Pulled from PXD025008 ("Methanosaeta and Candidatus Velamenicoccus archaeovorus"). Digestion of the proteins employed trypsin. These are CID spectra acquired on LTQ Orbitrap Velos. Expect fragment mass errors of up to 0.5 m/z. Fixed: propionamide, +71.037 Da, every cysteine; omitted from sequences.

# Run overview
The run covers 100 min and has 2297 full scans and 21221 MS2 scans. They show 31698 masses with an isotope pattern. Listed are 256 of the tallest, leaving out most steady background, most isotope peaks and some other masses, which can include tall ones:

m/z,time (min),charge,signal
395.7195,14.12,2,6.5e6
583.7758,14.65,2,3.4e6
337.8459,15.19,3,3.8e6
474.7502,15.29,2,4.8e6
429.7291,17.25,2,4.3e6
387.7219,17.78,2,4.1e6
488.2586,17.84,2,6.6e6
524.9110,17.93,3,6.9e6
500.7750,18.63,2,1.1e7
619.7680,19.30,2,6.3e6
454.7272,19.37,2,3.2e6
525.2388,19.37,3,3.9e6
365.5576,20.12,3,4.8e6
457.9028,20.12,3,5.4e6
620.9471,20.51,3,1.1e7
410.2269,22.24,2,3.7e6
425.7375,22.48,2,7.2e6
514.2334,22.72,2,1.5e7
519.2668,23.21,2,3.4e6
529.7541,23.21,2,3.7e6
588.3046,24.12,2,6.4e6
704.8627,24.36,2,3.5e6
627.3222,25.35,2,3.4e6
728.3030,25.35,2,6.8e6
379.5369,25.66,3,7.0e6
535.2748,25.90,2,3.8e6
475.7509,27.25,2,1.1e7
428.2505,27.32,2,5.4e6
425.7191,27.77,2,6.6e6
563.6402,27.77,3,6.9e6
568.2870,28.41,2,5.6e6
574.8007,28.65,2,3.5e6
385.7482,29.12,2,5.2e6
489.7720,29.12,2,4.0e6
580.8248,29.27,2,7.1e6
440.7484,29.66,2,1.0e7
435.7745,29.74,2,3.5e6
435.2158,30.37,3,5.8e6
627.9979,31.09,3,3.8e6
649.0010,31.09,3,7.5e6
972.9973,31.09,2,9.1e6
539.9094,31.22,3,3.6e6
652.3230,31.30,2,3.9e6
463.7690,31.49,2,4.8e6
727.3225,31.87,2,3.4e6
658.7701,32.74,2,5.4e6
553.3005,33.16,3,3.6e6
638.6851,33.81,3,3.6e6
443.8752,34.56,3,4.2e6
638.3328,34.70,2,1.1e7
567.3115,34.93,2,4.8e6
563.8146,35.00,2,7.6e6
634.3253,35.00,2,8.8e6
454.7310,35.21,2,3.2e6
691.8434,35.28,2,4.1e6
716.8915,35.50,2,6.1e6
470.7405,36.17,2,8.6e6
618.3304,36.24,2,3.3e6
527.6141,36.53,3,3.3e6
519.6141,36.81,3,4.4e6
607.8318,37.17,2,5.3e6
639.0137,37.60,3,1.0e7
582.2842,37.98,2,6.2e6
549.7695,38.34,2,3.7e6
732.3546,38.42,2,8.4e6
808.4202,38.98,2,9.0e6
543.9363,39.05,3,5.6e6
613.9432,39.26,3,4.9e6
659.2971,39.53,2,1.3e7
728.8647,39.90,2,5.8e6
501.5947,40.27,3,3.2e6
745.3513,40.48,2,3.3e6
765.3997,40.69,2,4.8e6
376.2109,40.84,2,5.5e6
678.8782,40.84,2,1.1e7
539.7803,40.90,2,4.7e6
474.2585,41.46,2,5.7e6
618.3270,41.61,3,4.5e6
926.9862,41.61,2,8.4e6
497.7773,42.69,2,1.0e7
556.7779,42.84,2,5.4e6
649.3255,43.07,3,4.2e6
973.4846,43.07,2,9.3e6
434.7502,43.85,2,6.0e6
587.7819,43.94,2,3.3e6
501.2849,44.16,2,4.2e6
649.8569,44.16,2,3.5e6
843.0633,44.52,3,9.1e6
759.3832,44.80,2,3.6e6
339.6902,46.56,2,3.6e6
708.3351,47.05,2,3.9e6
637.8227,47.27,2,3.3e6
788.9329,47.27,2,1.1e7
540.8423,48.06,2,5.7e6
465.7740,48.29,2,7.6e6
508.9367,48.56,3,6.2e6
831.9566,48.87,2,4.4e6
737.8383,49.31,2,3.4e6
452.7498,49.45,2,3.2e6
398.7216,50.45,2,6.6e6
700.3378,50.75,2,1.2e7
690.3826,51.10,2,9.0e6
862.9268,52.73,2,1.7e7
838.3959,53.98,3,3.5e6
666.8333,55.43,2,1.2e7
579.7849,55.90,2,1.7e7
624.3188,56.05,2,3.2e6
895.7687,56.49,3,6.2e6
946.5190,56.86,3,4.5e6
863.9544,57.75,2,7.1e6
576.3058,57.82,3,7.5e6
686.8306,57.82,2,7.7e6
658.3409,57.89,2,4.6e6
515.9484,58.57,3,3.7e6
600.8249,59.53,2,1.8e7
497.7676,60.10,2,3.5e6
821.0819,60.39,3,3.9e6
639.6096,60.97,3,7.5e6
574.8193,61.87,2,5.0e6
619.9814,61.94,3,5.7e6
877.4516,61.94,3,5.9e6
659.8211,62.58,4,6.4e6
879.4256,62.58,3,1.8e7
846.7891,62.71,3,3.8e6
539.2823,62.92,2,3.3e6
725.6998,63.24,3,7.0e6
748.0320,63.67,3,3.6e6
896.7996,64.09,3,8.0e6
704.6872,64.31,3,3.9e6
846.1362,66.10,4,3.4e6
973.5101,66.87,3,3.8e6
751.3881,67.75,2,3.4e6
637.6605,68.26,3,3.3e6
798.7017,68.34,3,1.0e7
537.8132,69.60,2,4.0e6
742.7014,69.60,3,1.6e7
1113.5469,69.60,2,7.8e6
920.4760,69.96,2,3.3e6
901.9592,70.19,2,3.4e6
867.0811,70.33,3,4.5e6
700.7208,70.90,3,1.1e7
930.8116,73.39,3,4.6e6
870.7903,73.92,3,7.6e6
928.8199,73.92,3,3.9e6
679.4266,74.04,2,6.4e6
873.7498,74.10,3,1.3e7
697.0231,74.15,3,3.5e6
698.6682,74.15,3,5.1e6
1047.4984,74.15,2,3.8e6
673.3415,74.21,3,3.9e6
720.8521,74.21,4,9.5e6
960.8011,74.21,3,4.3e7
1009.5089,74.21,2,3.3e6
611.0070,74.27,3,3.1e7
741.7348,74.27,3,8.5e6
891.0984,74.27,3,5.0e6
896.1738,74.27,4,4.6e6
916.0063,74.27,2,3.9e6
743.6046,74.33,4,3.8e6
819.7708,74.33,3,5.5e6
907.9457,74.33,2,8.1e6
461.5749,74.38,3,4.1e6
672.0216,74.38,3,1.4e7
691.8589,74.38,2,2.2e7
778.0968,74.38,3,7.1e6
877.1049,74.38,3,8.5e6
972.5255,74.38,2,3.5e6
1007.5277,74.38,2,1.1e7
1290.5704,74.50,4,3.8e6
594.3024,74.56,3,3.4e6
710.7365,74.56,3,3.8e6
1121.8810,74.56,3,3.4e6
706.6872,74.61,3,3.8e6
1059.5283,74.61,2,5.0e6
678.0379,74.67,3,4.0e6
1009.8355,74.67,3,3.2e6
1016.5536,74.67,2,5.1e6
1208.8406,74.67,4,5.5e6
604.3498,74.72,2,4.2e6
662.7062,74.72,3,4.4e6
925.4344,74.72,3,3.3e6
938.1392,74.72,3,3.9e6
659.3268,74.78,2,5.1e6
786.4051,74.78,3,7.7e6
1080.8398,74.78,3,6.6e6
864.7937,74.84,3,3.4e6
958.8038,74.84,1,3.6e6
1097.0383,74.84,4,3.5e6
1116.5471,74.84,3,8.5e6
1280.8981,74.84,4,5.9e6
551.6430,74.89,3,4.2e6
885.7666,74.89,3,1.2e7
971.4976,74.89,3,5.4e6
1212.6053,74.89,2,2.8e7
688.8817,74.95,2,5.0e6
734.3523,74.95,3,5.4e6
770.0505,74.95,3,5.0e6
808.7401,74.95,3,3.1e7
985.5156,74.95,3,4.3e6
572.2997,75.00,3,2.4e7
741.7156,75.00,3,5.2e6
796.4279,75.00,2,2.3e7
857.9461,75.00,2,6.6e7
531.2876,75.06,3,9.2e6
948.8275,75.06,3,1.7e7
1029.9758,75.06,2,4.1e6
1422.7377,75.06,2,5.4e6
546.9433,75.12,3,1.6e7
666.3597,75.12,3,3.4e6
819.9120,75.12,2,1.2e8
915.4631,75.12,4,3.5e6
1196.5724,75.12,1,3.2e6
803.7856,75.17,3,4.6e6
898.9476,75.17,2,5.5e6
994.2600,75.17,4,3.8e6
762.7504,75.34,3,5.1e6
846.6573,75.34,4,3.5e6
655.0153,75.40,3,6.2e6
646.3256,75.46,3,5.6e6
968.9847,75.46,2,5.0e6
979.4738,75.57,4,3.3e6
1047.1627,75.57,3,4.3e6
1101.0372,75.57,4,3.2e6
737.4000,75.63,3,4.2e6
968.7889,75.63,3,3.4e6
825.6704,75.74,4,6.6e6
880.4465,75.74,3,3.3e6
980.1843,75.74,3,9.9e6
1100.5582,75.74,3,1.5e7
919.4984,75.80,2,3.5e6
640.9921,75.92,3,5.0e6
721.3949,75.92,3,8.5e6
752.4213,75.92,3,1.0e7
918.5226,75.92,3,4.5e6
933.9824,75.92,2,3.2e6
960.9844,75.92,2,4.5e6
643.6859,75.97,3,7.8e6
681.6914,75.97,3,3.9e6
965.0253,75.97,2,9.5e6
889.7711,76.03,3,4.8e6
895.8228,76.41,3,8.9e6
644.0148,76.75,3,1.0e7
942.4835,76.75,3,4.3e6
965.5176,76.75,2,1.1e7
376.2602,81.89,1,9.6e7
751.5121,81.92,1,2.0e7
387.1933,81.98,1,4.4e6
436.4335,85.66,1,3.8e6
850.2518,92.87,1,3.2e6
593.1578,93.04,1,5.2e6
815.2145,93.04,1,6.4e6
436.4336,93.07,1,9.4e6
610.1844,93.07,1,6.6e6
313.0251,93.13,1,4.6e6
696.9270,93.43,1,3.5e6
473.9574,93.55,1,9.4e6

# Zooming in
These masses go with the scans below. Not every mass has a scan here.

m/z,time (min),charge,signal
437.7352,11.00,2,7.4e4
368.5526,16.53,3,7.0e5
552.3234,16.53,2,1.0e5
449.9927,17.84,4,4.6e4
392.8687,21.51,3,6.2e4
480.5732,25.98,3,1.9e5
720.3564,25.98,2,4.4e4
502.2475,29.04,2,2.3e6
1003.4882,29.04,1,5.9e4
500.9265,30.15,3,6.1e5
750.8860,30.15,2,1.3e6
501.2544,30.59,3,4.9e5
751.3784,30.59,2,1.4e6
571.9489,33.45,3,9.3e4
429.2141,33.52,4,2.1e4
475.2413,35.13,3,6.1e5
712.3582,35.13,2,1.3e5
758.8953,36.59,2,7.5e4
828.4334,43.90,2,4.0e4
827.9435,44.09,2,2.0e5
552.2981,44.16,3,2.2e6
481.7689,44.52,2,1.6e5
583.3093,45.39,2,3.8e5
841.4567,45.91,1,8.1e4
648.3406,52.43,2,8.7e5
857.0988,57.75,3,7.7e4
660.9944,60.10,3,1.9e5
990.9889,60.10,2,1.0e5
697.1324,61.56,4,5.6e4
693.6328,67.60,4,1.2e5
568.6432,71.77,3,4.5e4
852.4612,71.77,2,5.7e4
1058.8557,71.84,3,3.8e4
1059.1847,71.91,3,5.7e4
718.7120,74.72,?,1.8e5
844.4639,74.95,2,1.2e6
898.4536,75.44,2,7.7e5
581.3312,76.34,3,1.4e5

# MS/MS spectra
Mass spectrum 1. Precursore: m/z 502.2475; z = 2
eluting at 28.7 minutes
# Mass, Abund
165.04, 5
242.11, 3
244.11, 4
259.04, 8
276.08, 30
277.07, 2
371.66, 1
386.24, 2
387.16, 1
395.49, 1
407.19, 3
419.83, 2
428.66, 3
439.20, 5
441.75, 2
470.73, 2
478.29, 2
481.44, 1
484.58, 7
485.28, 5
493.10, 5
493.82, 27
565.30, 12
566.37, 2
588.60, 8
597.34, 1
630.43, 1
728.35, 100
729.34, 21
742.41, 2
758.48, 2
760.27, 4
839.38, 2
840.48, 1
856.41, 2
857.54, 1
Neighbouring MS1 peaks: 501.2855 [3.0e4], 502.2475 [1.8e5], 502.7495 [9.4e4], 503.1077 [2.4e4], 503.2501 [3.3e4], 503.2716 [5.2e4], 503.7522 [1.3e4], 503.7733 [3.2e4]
Proposed peptides: {"FQYSAYPK": "very high"}
Assignments:
244.11 → y2+
259.04 → b2-NH3+
276.08 → b2+
407.19 → y3+
419.83 → y7-H2O++
428.66 → y7++
439.20 → b3+
565.30 → y5+
566.37 → y5+ M+1
728.35 → y6+
729.34 → y6+ M+1
760.27 → b6+
856.41 → y7+
857.54 → y7+ M+1

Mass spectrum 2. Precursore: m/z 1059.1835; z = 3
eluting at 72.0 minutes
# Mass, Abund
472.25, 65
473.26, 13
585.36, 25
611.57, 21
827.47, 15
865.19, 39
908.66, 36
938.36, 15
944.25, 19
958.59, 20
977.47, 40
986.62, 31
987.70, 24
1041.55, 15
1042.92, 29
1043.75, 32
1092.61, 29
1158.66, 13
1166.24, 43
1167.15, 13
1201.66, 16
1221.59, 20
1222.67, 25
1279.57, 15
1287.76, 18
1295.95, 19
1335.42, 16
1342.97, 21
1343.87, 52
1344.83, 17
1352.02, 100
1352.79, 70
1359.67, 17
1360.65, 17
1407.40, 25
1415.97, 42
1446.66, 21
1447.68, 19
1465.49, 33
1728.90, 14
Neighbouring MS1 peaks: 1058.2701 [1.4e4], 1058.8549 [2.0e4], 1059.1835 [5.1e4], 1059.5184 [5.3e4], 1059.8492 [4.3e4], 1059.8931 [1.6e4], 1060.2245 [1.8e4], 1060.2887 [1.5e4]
Proposed peptides: {"LTNSSDKN[+0.9840]NVQSASPNNMNSLMELLPSLR": "very low", "LTNSSDKNNVQSASPNN[+0.9840]MNSLMELLPSLR": "very low", "LTNSSDKNN[+0.9840]VQSASPNNMNSLMELLPSLR": "very low", "LTNSSDKNNVQSASPNNMN[+0.9840]SLMELLPSLR": "very low"}
Localization is not certain.
Assignments under the best match:
472.25 → y4+
473.26 → y4+ M+1
585.36 → y5+
827.47 → y7+
865.19 → y15++
908.66 → y16++
944.25 → y17++
958.59 → y8+
1042.92 → y19-H2O++ or y19-NH3++
1158.66 → y10+
1166.24 → b22-H2O++
1279.57 → y23++
1295.95 → b24++
1343.87 → b25-H2O++
1360.65 → b13+
1728.90 → y15+

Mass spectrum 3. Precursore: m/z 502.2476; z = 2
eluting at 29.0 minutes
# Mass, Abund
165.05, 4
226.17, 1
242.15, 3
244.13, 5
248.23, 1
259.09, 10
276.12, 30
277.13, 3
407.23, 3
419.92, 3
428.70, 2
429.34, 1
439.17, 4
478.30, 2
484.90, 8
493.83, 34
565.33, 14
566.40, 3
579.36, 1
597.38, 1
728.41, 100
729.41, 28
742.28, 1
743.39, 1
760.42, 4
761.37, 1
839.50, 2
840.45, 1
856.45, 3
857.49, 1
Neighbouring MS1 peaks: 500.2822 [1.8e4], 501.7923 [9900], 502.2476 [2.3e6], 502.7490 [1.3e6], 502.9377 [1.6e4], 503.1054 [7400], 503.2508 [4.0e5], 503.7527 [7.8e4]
The same precursor as scan 1 and at about the same time. Recurring here: scan 1's b3+, b6+, y2+, y3+, y5+, y6+, y7+ and y7++.
Proposed peptides: {"FQYSAYPK": "very high"}
Assignments:
226.17 → y2-H2O+
244.13 → y2+
259.09 → b2-NH3+
276.12 → b2+
407.23 → y3+
419.92 → y7-H2O++
428.70 → y7++
439.17 → b3+
478.30 → y4+
565.33 → y5+
566.40 → y5+ M+1
597.38 → b5+
728.41 → y6+
729.41 → y6+ M+1
760.42 → b6+
761.37 → b6+ M+1
856.45 → y7+

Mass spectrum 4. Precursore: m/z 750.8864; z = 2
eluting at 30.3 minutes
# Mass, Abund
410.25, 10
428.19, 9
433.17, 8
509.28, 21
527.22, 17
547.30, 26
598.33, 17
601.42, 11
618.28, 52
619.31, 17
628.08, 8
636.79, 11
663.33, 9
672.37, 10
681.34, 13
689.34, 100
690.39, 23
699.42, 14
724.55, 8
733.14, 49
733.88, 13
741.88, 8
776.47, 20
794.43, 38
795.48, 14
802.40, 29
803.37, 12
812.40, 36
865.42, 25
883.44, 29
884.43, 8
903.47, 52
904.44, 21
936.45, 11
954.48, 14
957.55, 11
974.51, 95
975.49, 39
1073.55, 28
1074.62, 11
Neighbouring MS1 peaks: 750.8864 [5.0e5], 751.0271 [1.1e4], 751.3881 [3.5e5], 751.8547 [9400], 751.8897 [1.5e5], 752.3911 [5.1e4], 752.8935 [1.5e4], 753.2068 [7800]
Proposed peptides: {"EVAQVATIAANGDNK": "very high"}
Assignments:
410.25 → b4-H2O+
428.19 → b4+
433.17 → y4+
509.28 → b5-H2O+
527.22 → b5+
547.30 → y5+
598.33 → b6+
601.42 → y12++
618.28 → y6+
619.31 → y6+ M+1
636.79 → y13++
681.34 → b7-H2O+
689.34 → y7+
690.39 → y7+ M+1
699.42 → b7+
741.88 → parent-H2O++
794.43 → b8-H2O+
795.48 → b8-H2O+ M+1
802.40 → y8+
803.37 → y8+ M+1
812.40 → b8+
865.42 → b9-H2O+
883.44 → b9+
884.43 → b9+ M+1
903.47 → y9+
904.44 → y9+ M+1
936.45 → b10-H2O+
954.48 → b10+
974.51 → y10+
975.49 → y10+ M+1
1073.55 → y11+
1074.62 → y11+ M+1

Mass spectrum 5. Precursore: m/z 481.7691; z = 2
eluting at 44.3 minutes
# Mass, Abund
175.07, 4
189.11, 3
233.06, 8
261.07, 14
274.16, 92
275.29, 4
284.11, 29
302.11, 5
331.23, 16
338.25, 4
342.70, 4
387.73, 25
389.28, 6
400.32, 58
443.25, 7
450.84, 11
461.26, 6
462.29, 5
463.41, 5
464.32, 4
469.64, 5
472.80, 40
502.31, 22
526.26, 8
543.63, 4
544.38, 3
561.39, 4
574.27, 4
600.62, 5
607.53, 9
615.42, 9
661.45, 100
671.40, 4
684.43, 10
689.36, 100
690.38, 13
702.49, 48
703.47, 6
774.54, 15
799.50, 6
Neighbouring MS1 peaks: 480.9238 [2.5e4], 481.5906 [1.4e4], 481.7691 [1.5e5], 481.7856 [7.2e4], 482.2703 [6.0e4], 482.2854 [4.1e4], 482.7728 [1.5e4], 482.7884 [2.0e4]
Proposed peptides: {"YPSIIDVR": "very high"}
Assignments:
175.07 → y1+
233.06 → a2+
261.07 → b2+
274.16 → y2+
389.28 → y3+
400.32 → y7++
443.25 → b4-H2O+
461.26 → b4+
472.80 → parent-H2O++
502.31 → y4+
574.27 → b5+
615.42 → y5+
671.40 → b6-H2O+
684.43 → y6-H2O+
689.36 → b6+
690.38 → b6+ M+1
702.49 → y6+
703.47 → y6+ M+1
799.50 → y7+

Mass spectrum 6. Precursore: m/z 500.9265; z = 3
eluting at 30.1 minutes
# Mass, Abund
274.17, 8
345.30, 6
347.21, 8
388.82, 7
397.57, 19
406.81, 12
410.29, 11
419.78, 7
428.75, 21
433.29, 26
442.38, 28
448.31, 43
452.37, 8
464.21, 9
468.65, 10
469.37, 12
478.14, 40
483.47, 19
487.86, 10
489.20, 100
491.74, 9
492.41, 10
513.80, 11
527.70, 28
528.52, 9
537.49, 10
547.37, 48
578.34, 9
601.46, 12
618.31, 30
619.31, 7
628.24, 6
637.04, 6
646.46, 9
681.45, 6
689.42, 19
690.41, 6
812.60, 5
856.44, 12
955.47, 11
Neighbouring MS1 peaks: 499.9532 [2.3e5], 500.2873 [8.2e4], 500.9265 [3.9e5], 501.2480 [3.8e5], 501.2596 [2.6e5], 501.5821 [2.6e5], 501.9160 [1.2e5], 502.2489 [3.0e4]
The same neutral mass as scan 4, in a different charge state and at about the same time. Shared peaks include that scan's b8+, y4+, y5+, y6+, y7+, y12++ and y13++.
Proposed peptides: {"EVAQVATIAANGDNK": "very high"}
Assignments:
274.17 → y5++
345.30 → y7++
406.81 → b8++
410.29 → b4-H2O+
433.29 → y4+
442.38 → b9++
452.37 → y9++
478.14 → b10++
487.86 → y10++
537.49 → y11++
547.37 → y5+
601.46 → y12++
618.31 → y6+
619.31 → y6+ M+1
637.04 → y13++
681.45 → b7-H2O+
689.42 → y7+
690.41 → y7+ M+1
812.60 → b8+

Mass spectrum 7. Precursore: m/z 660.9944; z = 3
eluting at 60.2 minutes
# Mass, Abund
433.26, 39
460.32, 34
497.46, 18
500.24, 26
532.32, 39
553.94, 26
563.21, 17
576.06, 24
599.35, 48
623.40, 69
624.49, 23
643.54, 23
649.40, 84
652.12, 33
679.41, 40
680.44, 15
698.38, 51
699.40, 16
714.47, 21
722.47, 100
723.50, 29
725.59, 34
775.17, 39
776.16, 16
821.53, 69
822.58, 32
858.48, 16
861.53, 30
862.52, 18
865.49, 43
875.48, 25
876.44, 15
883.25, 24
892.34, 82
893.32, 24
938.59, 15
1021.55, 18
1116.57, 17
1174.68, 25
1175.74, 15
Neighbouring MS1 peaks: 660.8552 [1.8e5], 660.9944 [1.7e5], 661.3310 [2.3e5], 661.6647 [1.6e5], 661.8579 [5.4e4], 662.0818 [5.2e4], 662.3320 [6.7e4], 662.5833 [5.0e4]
Proposed peptides: {"VVTMSEDILQGEFVNGSR": "high"}
Assignments:
433.26 → y4+
497.46 → y9++
500.24 → b5-H2O+
532.32 → y5+
553.94 → y10++
652.12 → b12++
679.41 → y6+
680.44 → y6+ M+1
725.59 → b13++
775.17 → b14++
865.49 → y8+
875.48 → b8+
876.44 → b8+ M+1
892.34 → y16++
1116.57 → b10+

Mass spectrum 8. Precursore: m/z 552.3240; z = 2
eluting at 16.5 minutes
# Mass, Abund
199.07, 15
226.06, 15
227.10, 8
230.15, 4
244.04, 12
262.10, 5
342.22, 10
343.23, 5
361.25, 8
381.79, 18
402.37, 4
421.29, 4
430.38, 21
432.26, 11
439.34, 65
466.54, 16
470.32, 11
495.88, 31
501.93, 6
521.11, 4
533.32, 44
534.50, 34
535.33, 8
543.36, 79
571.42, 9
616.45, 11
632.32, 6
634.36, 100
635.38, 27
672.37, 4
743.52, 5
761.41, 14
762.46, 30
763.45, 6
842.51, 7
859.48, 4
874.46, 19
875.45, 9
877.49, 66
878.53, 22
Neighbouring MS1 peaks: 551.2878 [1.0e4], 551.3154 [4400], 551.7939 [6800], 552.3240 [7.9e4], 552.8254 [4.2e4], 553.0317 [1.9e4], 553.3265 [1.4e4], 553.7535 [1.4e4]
Proposed peptides: {"LIDKTTAVSR": "very high"}
Assignments:
199.07 → a2+
262.10 → y2+
342.22 → b3+
361.25 → y3+
381.79 → y7++
430.38 → y8-H2O++
432.26 → y4+
439.34 → y8++
470.32 → b4+
495.88 → y9++
533.32 → y5+
543.36 → parent-H2O++
571.42 → b5+
616.45 → y6-H2O+
634.36 → y6+
635.38 → y6+ M+1
672.37 → b6+
743.52 → b7+
762.46 → y7+
763.45 → y7+ M+1
842.51 → b8+
859.48 → y8-H2O+
877.49 → y8+
878.53 → y8+ M+1

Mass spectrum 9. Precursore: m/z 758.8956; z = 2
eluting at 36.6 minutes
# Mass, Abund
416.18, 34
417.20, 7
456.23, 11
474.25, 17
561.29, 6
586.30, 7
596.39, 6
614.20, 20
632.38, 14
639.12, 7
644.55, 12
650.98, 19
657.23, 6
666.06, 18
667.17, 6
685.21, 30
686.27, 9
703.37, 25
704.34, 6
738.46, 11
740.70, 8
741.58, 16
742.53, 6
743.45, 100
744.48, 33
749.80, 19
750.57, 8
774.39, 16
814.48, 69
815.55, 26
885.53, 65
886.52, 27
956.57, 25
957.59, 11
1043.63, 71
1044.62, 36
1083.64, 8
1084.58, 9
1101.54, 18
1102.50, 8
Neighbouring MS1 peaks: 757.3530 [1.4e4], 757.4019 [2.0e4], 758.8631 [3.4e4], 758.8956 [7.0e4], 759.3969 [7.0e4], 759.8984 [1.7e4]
Proposed peptides: no peptide assigned

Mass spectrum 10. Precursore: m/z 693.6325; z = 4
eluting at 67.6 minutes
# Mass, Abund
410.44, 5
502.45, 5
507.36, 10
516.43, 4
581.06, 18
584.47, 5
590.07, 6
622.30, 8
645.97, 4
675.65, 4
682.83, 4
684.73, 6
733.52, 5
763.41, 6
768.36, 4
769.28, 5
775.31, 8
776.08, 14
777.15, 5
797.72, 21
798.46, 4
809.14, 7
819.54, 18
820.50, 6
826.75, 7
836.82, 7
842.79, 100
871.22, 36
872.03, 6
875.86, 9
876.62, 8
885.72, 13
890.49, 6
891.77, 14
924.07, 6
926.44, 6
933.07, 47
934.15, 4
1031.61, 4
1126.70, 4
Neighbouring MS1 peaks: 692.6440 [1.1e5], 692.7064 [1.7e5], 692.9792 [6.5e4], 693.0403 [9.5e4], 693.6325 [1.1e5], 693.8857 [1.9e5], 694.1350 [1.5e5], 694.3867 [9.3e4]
Proposed peptides: {"VFTTRPDTIFGATYVVLAPEHPLVK": "very high"}
Assignments:
410.44 → y7++
502.45 → y9++
516.43 → b9++
581.06 → y16+++ or b10-H2O++
682.83 → y12++
733.52 → y13++
797.72 → y15++
819.54 → y7+
820.50 → y7+ M+1
842.79 → y23+++ or b23+++
871.22 → y16++
875.86 → b24+++ or b16-H2O++
890.49 → y8+
891.77 → y24+++
1031.61 → b9+

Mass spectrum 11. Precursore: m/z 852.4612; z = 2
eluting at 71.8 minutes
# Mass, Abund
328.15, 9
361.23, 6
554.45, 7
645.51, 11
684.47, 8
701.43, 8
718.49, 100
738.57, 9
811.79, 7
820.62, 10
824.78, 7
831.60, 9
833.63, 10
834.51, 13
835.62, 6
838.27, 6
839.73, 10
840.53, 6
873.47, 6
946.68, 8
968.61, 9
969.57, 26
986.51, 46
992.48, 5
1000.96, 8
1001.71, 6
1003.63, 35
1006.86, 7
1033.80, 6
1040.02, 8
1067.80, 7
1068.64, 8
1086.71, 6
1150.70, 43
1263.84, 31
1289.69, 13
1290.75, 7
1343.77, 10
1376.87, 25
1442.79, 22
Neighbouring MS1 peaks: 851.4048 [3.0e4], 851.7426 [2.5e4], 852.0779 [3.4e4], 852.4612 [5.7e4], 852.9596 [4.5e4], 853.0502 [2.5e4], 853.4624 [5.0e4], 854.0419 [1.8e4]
Proposed peptides: {"NNVLLM[+15.9949]GDIPFLVSR": "very high"}
Assignments:
328.15 → b3+
361.23 → y3+
554.45 → b5+
684.47 → b6-NH3+
718.49 → y6+
738.57 → y13++
831.60 → y7+
873.47 → b8+
946.68 → y8+
968.61 → b9-H2O+
969.57 → b9-NH3+
986.51 → b9+
1003.63 → y9+
1150.70 → y10+
1263.84 → y11+
1343.77 → b12+
1376.87 → y12+
1442.79 → b13+

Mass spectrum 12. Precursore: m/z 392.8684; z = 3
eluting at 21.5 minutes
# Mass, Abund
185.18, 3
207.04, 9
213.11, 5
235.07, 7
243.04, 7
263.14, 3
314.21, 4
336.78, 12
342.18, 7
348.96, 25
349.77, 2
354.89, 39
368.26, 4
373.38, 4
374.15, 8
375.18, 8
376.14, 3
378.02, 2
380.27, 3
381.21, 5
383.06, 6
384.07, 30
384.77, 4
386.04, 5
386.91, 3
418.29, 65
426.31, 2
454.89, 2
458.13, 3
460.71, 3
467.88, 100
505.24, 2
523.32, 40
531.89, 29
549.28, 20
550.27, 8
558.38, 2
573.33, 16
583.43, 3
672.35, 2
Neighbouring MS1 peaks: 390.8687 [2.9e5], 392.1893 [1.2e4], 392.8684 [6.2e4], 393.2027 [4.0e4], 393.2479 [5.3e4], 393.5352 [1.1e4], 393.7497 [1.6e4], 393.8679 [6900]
Proposed peptides: {"GGQVYFVHNR": "very high"}
Assignments:
243.04 → b3+
336.78 → y5++
342.18 → b4+
354.89 → y8+++
418.29 → y6++
426.31 → y3+
467.88 → y7++
505.24 → b5+
531.89 → y8++
672.35 → y5+

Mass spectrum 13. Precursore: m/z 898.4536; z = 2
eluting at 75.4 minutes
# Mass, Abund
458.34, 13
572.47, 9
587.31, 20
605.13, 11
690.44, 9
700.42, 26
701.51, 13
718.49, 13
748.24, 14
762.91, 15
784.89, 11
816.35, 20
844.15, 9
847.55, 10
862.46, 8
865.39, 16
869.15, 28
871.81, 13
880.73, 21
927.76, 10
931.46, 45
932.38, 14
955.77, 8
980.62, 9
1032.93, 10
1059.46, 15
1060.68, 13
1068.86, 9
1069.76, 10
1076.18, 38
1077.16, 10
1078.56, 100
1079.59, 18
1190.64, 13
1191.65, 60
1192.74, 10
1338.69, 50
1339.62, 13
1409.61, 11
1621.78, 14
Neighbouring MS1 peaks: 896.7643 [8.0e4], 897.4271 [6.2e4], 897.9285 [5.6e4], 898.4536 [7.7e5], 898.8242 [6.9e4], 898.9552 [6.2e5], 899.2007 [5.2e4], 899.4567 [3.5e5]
Proposed peptides: {"SLAWFLFDDENALVR": "very high"}
Assignments:
458.34 → y4+ or b4+
572.47 → y5+
587.31 → b5-H2O+
605.13 → b5+
690.44 → a6+
700.42 → b6-H2O+
718.49 → b6+
762.91 → y12++
816.35 → y7+
847.55 → b7-H2O+
865.39 → b7+
931.46 → y8+
932.38 → y8+ M+1
980.62 → b8+
1078.56 → y9+
1079.59 → y9+ M+1
1191.65 → y10+
1192.74 → y10+ M+1
1338.69 → y11+
1339.62 → y11+ M+1
1409.61 → b12+
1621.78 → b14+

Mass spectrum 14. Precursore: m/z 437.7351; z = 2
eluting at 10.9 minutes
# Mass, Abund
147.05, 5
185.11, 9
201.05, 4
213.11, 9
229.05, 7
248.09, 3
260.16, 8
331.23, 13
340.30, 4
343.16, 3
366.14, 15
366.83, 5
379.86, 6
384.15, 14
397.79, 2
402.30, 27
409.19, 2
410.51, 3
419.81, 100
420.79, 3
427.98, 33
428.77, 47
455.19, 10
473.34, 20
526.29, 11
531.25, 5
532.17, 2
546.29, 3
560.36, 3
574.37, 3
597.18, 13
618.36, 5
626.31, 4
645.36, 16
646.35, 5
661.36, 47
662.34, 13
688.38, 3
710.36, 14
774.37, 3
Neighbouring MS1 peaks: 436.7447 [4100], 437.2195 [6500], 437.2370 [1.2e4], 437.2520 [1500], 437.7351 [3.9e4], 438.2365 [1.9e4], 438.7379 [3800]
Proposed peptides: {"EGNTAAALK": "very high"}
Assignments:
147.05 → y1+
260.16 → y2+
331.23 → y3+
384.15 → b4-H2O+
402.30 → y4+ or b4+
428.77 → parent-H2O++
455.19 → b5-H2O+
473.34 → y5+ or b5+
526.29 → b6-H2O+
574.37 → y6+
597.18 → b7-H2O+
688.38 → y7+
710.36 → b8-H2O+

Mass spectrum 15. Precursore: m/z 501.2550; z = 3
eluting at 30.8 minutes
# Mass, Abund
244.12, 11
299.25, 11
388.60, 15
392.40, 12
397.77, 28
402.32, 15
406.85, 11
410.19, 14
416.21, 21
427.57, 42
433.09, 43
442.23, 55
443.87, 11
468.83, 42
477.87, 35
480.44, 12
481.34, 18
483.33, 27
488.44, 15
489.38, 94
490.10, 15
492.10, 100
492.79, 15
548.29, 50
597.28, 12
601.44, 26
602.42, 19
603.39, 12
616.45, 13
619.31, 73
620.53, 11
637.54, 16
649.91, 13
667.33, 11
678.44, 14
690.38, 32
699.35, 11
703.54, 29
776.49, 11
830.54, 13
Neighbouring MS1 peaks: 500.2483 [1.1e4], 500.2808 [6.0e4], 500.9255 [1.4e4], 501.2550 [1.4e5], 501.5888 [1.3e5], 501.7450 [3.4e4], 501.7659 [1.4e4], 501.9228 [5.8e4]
Relative to scan 6, the neutral mass is about 0.99 Da heavier. Shared peaks include that scan's b8++, b9++, b10++, y4+ and y13++.
Proposed peptides: {"EVAQVATIAAN[+0.9840]GDNK": "high"}
Assignments:
244.12 → y2-NH3+
397.77 → b8-H2O++
402.32 → y8++
406.85 → b8++
410.19 → b4-H2O+
416.21 → y4-NH3+
433.09 → y4+
442.23 → b9++
468.83 → b10-H2O++
477.87 → b10++
488.44 → y10++
548.29 → y5+
619.31 → y6+
637.54 → y13++
690.38 → y7+
699.35 → b7+

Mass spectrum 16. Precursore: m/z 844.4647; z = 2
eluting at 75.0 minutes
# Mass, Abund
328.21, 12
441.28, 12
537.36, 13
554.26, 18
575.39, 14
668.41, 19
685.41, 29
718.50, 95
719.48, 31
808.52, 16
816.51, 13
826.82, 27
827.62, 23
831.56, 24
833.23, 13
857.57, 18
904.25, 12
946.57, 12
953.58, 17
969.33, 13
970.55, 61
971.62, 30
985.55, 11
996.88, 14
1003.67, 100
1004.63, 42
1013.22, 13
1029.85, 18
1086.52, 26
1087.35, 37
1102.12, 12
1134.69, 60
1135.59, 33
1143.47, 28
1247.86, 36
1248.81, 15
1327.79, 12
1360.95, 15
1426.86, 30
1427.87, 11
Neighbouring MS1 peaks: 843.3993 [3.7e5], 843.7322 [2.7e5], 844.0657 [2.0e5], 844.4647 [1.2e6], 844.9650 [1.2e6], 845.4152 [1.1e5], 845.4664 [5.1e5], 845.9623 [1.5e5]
Against scan 11, the neutral mass is about 15.99 Da lighter. The peaks in common include scan 11's b3+, b5+, y6+, y7+, y8+ and y9+. Shifted by that mass: that scan's b8+ to 857.57, b9+ to 970.55, b12+ to 1327.79, b13+ to 1426.86, y10+ to 1134.69.
Proposed peptides: {"NNVLLMGDIPFLVSR": "very high"}
Assignments:
328.21 → b3+
441.28 → b4+
537.36 → b5-NH3+
554.26 → b5+
668.41 → b6-NH3+
685.41 → b6+
718.50 → y6+
719.48 → y6+ M+1
831.56 → y7+
857.57 → b8+
946.57 → y8+
953.58 → b9-NH3+
970.55 → b9+
971.62 → b9+ M+1
985.55 → y9-H2O+
1003.67 → y9+
1004.63 → y9+ M+1
1134.69 → y10+
1135.59 → y10+ M+1
1247.86 → y11+
1248.81 → y11+ M+1
1327.79 → b12+
1360.95 → y12+
1426.86 → b13+
1427.87 → b13+ M+1

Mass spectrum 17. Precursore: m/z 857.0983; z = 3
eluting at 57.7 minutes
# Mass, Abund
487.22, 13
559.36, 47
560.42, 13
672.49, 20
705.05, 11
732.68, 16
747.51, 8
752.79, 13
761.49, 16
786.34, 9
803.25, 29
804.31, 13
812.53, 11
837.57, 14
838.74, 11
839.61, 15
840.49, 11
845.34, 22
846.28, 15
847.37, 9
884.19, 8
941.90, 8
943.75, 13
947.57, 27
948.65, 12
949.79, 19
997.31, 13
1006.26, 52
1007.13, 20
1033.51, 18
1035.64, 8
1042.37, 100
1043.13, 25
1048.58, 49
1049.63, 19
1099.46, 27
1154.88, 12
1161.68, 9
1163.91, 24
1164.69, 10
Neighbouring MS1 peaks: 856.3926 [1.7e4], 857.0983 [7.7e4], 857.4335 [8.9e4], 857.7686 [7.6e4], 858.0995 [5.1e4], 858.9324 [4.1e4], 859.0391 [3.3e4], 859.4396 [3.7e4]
Proposed peptides: {"NEENPEASKPAQLLTSGMIPLSDK": "high"}
Assignments:
487.22 → b4+
559.36 → y5+
560.42 → y5+ M+1
672.49 → y6+
705.05 → b13++
761.49 → b14++
884.19 → b17++
947.57 → y9+
948.65 → y9+ M+1
949.79 → b18++
1006.26 → b19++
1042.37 → y20++
1048.58 → y10+
1049.63 → y10+ M+1
1099.46 → y21++
1154.88 → b22++ or y22-H2O++
1161.68 → y11+
1163.91 → y22++

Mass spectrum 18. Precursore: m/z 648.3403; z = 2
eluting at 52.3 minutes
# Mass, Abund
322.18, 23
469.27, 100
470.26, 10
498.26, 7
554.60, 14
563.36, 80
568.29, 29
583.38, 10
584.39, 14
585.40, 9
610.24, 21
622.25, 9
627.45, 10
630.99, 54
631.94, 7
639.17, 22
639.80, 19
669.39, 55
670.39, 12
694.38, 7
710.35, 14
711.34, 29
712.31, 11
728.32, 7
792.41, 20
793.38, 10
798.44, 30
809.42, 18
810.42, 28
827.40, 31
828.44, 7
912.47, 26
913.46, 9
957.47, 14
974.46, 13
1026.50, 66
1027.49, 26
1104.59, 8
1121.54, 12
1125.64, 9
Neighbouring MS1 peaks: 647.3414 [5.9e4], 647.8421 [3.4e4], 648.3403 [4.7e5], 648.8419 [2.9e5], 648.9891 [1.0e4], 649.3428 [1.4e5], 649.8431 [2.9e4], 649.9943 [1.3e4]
Proposed peptides: unassigned

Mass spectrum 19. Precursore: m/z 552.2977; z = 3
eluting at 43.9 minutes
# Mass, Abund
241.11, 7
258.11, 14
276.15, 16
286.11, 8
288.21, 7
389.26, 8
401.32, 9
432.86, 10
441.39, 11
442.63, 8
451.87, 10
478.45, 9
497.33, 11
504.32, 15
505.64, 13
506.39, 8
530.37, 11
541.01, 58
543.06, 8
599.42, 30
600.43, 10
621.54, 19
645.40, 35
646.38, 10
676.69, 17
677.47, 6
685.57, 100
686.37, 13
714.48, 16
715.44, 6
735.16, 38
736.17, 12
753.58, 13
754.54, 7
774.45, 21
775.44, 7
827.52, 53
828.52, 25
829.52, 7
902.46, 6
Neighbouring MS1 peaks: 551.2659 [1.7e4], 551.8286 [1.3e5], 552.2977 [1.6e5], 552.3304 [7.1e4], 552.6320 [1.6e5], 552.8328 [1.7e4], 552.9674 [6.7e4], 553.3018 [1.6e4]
Proposed peptides: {"WVKPIEQEDEILR": "very high"}
Assignments:
258.11 → a2+
286.11 → b2+
288.21 → y2+
401.32 → y3+
441.39 → b7++
451.87 → y7++
505.64 → b8++
530.37 → y4+
621.54 → y10++
645.40 → y5+
646.38 → y5+ M+1
685.57 → y11++
735.16 → y12++
753.58 → b6+
754.54 → b6+ M+1
774.45 → y6+
775.44 → y6+ M+1
902.46 → y7+

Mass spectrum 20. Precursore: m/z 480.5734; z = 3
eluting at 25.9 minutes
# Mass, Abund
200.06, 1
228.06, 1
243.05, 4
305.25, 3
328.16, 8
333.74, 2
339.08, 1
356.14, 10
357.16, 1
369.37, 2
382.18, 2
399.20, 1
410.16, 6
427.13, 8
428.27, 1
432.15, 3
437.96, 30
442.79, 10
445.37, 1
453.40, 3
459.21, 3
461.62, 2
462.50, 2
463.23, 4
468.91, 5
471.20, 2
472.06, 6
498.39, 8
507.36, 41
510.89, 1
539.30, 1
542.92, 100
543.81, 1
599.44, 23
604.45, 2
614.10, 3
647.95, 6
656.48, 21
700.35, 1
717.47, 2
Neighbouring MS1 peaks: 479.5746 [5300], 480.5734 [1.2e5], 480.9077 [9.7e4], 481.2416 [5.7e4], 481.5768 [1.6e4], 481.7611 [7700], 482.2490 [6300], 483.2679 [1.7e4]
Proposed peptides: {"GANLAEM[+15.9949]AGHPSLR": "very high"}
Assignments:
243.05 → b3+
305.25 → y5++
328.16 → a4+
356.14 → b4+
357.16 → b4+ M+1
369.37 → y7++
410.16 → b5-NH3+
427.13 → b5+
428.27 → b5+ M+1
437.96 → y12+++
442.79 → y8++
472.06 → y4+
507.36 → y9++
542.92 → y10++
599.44 → y11++
656.48 → y12++

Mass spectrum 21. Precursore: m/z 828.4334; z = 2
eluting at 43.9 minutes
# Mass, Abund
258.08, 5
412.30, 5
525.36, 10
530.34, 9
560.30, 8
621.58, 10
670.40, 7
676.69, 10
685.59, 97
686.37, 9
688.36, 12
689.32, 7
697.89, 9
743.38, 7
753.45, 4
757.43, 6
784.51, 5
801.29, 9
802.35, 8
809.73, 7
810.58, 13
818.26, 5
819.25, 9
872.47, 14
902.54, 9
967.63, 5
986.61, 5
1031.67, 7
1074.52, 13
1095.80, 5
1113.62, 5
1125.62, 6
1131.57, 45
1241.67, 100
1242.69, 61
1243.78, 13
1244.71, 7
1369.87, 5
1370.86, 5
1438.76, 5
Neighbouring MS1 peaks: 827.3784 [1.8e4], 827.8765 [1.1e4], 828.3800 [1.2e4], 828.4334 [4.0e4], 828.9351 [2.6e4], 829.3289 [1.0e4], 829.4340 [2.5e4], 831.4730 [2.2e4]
Proposed peptides: {"WVKPIEQEDEILR at M+1": "very low"}
Assignments:
258.08 → a2+
530.34 → y4+
621.58 → y10++
676.69 → y11-H2O++
685.59 → y11++
753.45 → b6+
757.43 → y6-NH3+
819.25 → parent-H2O++
902.54 → y7+
1031.67 → y8+
1125.62 → b9+
1241.67 → y10+
1242.69 → y10+ M+1
1369.87 → y11+
1370.86 → y11+ M+1

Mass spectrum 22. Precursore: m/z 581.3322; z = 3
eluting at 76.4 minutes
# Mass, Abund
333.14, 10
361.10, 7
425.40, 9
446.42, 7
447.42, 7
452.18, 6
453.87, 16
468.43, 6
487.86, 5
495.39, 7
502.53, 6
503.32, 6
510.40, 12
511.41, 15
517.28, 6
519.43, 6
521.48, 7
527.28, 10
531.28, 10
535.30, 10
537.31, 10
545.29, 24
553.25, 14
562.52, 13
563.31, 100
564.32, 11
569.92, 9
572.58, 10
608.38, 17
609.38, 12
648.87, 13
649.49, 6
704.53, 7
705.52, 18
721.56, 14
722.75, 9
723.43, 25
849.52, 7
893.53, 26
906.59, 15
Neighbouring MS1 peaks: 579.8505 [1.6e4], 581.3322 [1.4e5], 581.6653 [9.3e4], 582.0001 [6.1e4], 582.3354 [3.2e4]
Proposed peptides: {"NPLGIILQGINYLEGK": "very high"}
Assignments:
333.14 → y3+
425.40 → b8++
446.42 → y4+
447.42 → y8++
453.87 → b9++
495.39 → b5+
510.40 → b10++
511.41 → y9++
608.38 → b6+
609.38 → y5+
648.87 → b12++
704.53 → b7-NH3+
705.52 → b13++
721.56 → b7+
723.43 → y6+
849.52 → b8+
893.53 → y8+
906.59 → b9+

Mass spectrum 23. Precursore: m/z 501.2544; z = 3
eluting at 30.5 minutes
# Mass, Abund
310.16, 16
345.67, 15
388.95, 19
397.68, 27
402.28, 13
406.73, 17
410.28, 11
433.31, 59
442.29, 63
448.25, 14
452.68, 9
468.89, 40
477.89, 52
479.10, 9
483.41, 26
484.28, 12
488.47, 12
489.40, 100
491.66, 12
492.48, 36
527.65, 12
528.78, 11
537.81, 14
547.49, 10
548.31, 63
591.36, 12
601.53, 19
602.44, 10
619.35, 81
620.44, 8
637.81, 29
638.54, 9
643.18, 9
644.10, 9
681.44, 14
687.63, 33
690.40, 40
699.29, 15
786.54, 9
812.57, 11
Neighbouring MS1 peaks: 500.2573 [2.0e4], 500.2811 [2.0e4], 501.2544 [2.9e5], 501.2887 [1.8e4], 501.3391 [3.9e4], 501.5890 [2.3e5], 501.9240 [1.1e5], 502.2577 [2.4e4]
The same precursor as scan 15 and at about the same time. The peaks in common include that scan's b9++, b10++, y4+, y5+, y6+, y7+, y8++ and y10++.
Proposed peptides: {"EVAQVATIAAN[+0.9840]GDNK": "high"}
Assignments:
345.67 → y7++
402.28 → y8++
406.73 → b8++
410.28 → b4-H2O+
433.31 → y4+
442.29 → b9++
468.89 → b10-H2O++
477.89 → b10++
488.47 → y10++
537.81 → y11++
548.31 → y5+
619.35 → y6+
620.44 → y6+ M+1
681.44 → b7-H2O+
690.40 → y7+
812.57 → b8+

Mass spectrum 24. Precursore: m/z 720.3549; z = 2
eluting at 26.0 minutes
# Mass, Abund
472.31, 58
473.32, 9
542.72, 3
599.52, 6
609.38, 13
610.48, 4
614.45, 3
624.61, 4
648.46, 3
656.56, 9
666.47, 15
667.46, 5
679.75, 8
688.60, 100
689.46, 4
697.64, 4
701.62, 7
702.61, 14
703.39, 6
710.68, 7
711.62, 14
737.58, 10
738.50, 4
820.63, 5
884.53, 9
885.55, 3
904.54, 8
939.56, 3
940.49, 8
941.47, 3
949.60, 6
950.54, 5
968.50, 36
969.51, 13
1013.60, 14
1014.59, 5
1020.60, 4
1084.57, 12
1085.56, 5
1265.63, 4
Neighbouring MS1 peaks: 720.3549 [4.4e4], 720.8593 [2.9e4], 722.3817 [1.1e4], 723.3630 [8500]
The same neutral mass as scan 20, at another charge and at about the same time. Shared peaks include that scan's y4+, y11++ and y12++.
Proposed peptides: {"GANLAEM[+15.9949]AGHPSLR": "very high"}
Assignments:
472.31 → y4+
473.32 → y4+ M+1
599.52 → y11++
609.38 → y5+
610.48 → y5+ M+1
648.46 → y6-H2O+
656.56 → y12++
666.47 → y6+
667.46 → y6+ M+1
703.39 → b7+
711.62 → parent-H2O++
737.58 → y7+
738.50 → y7+ M+1
884.53 → y8+
885.55 → y8+ M+1
940.49 → a10+
968.50 → b10+
969.51 → b10+ M+1
1013.60 → y9+
1014.59 → y9+ M+1
1084.57 → y10+
1085.56 → y10+ M+1
1265.63 → b13+

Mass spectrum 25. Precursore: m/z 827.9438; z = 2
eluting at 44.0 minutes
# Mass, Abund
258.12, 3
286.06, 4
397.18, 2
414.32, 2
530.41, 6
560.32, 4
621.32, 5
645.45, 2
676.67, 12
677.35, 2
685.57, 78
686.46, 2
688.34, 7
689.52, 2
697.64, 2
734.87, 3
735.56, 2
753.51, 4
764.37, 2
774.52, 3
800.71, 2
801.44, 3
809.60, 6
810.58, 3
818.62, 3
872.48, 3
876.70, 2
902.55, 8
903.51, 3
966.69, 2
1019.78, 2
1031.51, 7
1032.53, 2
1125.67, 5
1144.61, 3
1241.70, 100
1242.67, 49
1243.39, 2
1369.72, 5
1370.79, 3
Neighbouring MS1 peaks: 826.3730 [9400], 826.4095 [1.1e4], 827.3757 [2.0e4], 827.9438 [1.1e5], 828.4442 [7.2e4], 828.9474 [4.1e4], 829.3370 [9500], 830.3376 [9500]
Same neutral mass as scan 19, at another charge and at about the same time. Recurring here: that scan's b6+, y4+, y5+, y6+, y7+, y10++, y11++ and y12++.
Proposed peptides: {"WVKPIEQEDEILR": "very high"}
Assignments:
258.12 → a2+
397.18 → b3-NH3+
414.32 → b3+
530.41 → y4+
621.32 → y10++
645.45 → y5+
676.67 → y11-H2O++
685.57 → y11++
734.87 → y12++
735.56 → b6-H2O+
753.51 → b6+
774.52 → y6+
902.55 → y7+
903.51 → y7+ M+1
1031.51 → y8+
1032.53 → y8+ M+1
1125.67 → b9+
1144.61 → y9+
1241.70 → y10+
1242.67 → y10+ M+1
1369.72 → y11+
1370.79 → y11+ M+1

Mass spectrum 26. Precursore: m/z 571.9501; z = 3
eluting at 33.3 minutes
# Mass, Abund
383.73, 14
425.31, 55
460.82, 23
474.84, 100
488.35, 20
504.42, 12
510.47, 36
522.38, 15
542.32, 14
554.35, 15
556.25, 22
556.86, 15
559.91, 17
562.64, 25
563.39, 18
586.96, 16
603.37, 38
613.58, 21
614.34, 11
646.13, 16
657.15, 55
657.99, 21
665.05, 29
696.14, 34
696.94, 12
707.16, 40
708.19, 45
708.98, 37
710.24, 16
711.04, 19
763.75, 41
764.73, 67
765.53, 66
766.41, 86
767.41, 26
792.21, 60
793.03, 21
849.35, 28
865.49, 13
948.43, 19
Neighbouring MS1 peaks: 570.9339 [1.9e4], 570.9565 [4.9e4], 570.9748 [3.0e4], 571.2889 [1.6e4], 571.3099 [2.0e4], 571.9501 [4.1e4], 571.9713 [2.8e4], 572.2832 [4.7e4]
Proposed peptides: {"YHPHGDAAVYDTLVR": "high"}
Assignments:
383.73 → y6++
425.31 → b8++
474.84 → b9++
488.35 → y4+
504.42 → y9++
556.25 → b10++
603.37 → y5+
707.16 → y13++ or b6+
766.41 → y6+
767.41 → y6+ M+1
849.35 → b8+
865.49 → y7+
948.43 → b9+

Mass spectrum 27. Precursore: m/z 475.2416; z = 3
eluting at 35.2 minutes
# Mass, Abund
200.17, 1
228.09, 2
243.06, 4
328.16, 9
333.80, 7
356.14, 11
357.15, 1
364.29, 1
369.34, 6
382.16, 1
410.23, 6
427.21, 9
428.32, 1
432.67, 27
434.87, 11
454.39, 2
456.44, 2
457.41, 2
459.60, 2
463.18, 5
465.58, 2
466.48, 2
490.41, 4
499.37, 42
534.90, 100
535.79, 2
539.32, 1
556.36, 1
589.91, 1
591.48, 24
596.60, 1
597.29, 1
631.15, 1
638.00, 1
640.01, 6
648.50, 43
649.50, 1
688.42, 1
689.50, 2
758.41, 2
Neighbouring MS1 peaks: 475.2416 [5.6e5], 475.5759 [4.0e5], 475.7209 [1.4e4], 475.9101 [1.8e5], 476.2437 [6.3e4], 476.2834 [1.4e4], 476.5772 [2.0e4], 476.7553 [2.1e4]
Relative to scan 20, the neutral mass is about 16.00 Da lighter. Shared peaks include that scan's b3+, b4+, b5+ and y7++. Moved by the same mass, divided by the ion's charge: scan 20's y8++ to 434.87, y9++ to 499.37, y10++ to 534.90, y11++ to 591.48, y12++ to 648.50.
Proposed peptides: {"GANLAEMAGHPSLR": "very high"}
Assignments:
243.06 → b3+
328.16 → a4+
333.80 → y6++
356.14 → b4+
357.15 → b4+ M+1
369.34 → y7++
410.23 → b5-NH3+
427.21 → b5+
428.32 → b5+ M+1
432.67 → y12+++
434.87 → y8++
456.44 → y13+++
490.41 → y9-H2O++
499.37 → y9++
534.90 → y10++
591.48 → y11++
648.50 → y12++

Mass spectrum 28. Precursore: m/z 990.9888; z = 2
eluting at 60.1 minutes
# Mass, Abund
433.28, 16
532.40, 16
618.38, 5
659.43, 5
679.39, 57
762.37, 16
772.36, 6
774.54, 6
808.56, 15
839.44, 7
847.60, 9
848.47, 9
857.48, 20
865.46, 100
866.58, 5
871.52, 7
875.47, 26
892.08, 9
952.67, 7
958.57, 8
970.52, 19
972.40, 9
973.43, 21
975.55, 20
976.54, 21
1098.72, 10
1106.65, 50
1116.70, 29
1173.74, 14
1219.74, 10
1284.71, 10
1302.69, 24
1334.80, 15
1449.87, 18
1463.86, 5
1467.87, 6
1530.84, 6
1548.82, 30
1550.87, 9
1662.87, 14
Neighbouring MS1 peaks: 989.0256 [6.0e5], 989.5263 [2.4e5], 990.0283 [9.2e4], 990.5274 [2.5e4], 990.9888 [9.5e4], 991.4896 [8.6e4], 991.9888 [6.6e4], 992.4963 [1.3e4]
Same neutral mass as scan 7, at another charge and at about the same time. Shared peaks include scan 7's b8+, b10+, y4+, y5+, y6+, y8+ and y16++.
Proposed peptides: {"VVTMSEDILQGEFVNGSR": "very high"}
Assignments:
433.28 → y4+
532.40 → y5+
679.39 → y6+
762.37 → b7+
808.56 → y7+
847.60 → a8+
857.48 → b8-H2O+
865.46 → y8+
866.58 → y8+ M+1
875.47 → b8+
892.08 → y16++
970.52 → b9-H2O+
975.55 → y9-H2O+
976.54 → y9-NH3+
1098.72 → b10-H2O+
1106.65 → y10+
1116.70 → b10+
1173.74 → b11+
1219.74 → y11+
1284.71 → b12-H2O+
1302.69 → b12+
1334.80 → y12+
1449.87 → b13+
1463.86 → y13+
1530.84 → b14-H2O+
1548.82 → b14+
1550.87 → y14+
1662.87 → b15+

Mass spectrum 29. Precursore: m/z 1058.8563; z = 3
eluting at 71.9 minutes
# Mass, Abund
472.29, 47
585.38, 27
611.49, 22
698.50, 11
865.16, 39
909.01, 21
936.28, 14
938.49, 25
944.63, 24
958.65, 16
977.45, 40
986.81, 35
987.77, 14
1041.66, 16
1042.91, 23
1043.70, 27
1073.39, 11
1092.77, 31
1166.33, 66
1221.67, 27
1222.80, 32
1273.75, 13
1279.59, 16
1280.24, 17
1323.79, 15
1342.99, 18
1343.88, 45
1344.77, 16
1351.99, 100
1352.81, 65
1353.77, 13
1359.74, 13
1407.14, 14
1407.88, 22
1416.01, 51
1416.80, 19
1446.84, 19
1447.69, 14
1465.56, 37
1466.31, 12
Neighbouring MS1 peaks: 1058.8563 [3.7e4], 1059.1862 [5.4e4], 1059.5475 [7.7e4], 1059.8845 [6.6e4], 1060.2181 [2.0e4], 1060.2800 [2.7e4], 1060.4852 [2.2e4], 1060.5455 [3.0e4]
Proposed peptides: {"LTNSSDKNNVQSASPNNMNSLMELLPSLR": "high"}
Assignments:
472.29 → y4+
585.38 → y5+
698.50 → y6+
865.16 → y15++
958.65 → y8+
1043.70 → b20-H2O++
1073.39 → b10+
1279.59 → y23++
1351.99 → b25++
1359.74 → b13+
1446.84 → b14+
1447.69 → b14+ M+1

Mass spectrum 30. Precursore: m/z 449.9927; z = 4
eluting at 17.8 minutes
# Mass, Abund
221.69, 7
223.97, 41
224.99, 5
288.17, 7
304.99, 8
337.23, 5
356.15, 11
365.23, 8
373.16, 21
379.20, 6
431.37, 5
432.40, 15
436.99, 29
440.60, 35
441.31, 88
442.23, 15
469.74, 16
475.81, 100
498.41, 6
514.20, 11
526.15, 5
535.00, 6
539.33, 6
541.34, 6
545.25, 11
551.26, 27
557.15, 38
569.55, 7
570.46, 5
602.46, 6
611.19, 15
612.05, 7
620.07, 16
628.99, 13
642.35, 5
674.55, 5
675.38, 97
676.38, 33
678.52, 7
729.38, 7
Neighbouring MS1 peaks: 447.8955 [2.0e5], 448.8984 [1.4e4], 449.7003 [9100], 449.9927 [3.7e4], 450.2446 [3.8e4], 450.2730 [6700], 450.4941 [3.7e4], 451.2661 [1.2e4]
Proposed peptides: {"KEDERPVTLSTVHSAK": "very high"}
Assignments:
221.69 → y4++
288.17 → y3-NH3+
304.99 → y3+
356.15 → b3-NH3+
365.23 → y7++
373.16 → b3+
475.81 → y13+++
514.20 → y14+++
535.00 → b9++
541.34 → y5+
551.26 → b15+++ or y15-H2O+++
557.15 → y15+++
620.07 → b11-H2O++
628.99 → b11++
642.35 → y6+
678.52 → b12++
729.38 → y7+

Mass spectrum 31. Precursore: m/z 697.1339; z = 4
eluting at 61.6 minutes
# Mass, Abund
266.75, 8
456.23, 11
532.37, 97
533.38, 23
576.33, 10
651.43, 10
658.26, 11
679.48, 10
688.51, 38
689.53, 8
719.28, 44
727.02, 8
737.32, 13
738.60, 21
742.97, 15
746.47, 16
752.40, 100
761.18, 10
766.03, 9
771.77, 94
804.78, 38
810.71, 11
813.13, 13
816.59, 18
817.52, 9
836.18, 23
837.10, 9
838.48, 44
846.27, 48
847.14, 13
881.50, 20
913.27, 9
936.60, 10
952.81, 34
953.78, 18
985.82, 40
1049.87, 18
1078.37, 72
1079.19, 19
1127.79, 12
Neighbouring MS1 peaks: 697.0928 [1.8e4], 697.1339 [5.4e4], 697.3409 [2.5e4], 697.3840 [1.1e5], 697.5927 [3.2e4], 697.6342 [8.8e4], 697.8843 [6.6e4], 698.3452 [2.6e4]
Proposed peptides: {"SGETVVIGGLIKDQKEESVQGVPFLR": "high"}
Assignments:
266.75 → y4++
456.23 → b5-H2O+
532.37 → y4+
533.38 → y4+ M+1
688.51 → y6+
689.53 → y6+ M+1
719.28 → b21+++
738.60 → y20+++
752.40 → b22+++
771.77 → y21+++
804.78 → y22+++
816.59 → y7+ or y14++
838.48 → y23+++
881.50 → y24+++
985.82 → b19++
1049.87 → b20++
1078.37 → b21++
1127.79 → b22++

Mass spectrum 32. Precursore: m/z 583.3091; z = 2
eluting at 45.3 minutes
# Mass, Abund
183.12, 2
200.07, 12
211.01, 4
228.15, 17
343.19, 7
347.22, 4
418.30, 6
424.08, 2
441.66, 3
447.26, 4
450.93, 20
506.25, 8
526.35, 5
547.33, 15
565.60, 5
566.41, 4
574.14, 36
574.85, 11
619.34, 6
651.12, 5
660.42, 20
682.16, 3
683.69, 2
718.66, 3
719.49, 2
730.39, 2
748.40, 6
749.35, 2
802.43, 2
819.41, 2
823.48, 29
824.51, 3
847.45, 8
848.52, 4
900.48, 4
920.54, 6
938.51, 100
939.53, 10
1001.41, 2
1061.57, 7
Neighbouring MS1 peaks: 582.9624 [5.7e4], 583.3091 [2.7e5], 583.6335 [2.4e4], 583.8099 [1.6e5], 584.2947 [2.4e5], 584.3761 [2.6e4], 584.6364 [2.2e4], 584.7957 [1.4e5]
Proposed peptides: {"NLDYLEATVK": "very high"}
Assignments:
200.07 → a2+
211.01 → b2-NH3+
228.15 → b2+
343.19 → b3+
347.22 → y3+
418.30 → y4+
506.25 → b4+
526.35 → y9++
547.33 → y5+
574.14 → parent-H2O++
619.34 → b5+
660.42 → y6+
730.39 → b6-H2O+
748.40 → b6+
749.35 → b6+ M+1
802.43 → b7-NH3+
819.41 → b7+
823.48 → y7+
824.51 → y7+ M+1
938.51 → y8+
939.53 → y8+ M+1

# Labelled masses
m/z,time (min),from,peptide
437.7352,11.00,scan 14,EGNTAAALK
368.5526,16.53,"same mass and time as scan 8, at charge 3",LIDKTTAVSR
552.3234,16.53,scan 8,LIDKTTAVSR
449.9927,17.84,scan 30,KEDERPVTLSTVHSAK
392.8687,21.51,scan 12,GGQVYFVHNR
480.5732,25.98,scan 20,GANLAEM[+15.9949]AGHPSLR
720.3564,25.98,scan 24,GANLAEM[+15.9949]AGHPSLR
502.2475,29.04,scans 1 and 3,FQYSAYPK
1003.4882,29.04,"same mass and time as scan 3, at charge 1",FQYSAYPK
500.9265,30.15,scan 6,EVAQVATIAANGDNK
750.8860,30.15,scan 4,EVAQVATIAANGDNK
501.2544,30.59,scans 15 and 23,EVAQVATIAAN[+0.9840]GDNK
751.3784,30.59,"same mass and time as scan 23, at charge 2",EVAQVATIAAN[+0.9840]GDNK
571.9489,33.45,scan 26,YHPHGDAAVYDTLVR
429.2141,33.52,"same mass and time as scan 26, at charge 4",YHPHGDAAVYDTLVR
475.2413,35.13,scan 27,GANLAEMAGHPSLR
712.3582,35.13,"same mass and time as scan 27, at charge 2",GANLAEMAGHPSLR
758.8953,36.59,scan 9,unknown
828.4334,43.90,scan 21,WVKPIEQEDEILR at M+1 (only a guess)
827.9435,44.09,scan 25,WVKPIEQEDEILR
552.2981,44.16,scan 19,WVKPIEQEDEILR
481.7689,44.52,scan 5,YPSIIDVR
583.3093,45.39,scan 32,NLDYLEATVK
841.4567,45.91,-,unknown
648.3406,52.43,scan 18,unknown
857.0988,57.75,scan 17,NEENPEASKPAQLLTSGMIPLSDK
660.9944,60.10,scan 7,VVTMSEDILQGEFVNGSR
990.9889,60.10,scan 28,VVTMSEDILQGEFVNGSR
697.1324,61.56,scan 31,SGETVVIGGLIKDQKEESVQGVPFLR
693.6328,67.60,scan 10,VFTTRPDTIFGATYVVLAPEHPLVK
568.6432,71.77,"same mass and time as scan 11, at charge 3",NNVLLM[+15.9949]GDIPFLVSR
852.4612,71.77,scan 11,NNVLLM[+15.9949]GDIPFLVSR
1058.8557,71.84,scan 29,LTNSSDKNNVQSASPNNMNSLMELLPSLR
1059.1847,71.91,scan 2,LTNSSDKN[+0.9840]NVQSASPNNMNSLMELLPSLR (only a guess)
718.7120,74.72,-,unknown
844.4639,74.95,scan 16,NNVLLMGDIPFLVSR
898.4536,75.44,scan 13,SLAWFLFDDENALVR
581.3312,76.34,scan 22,NPLGIILQGINYLEGK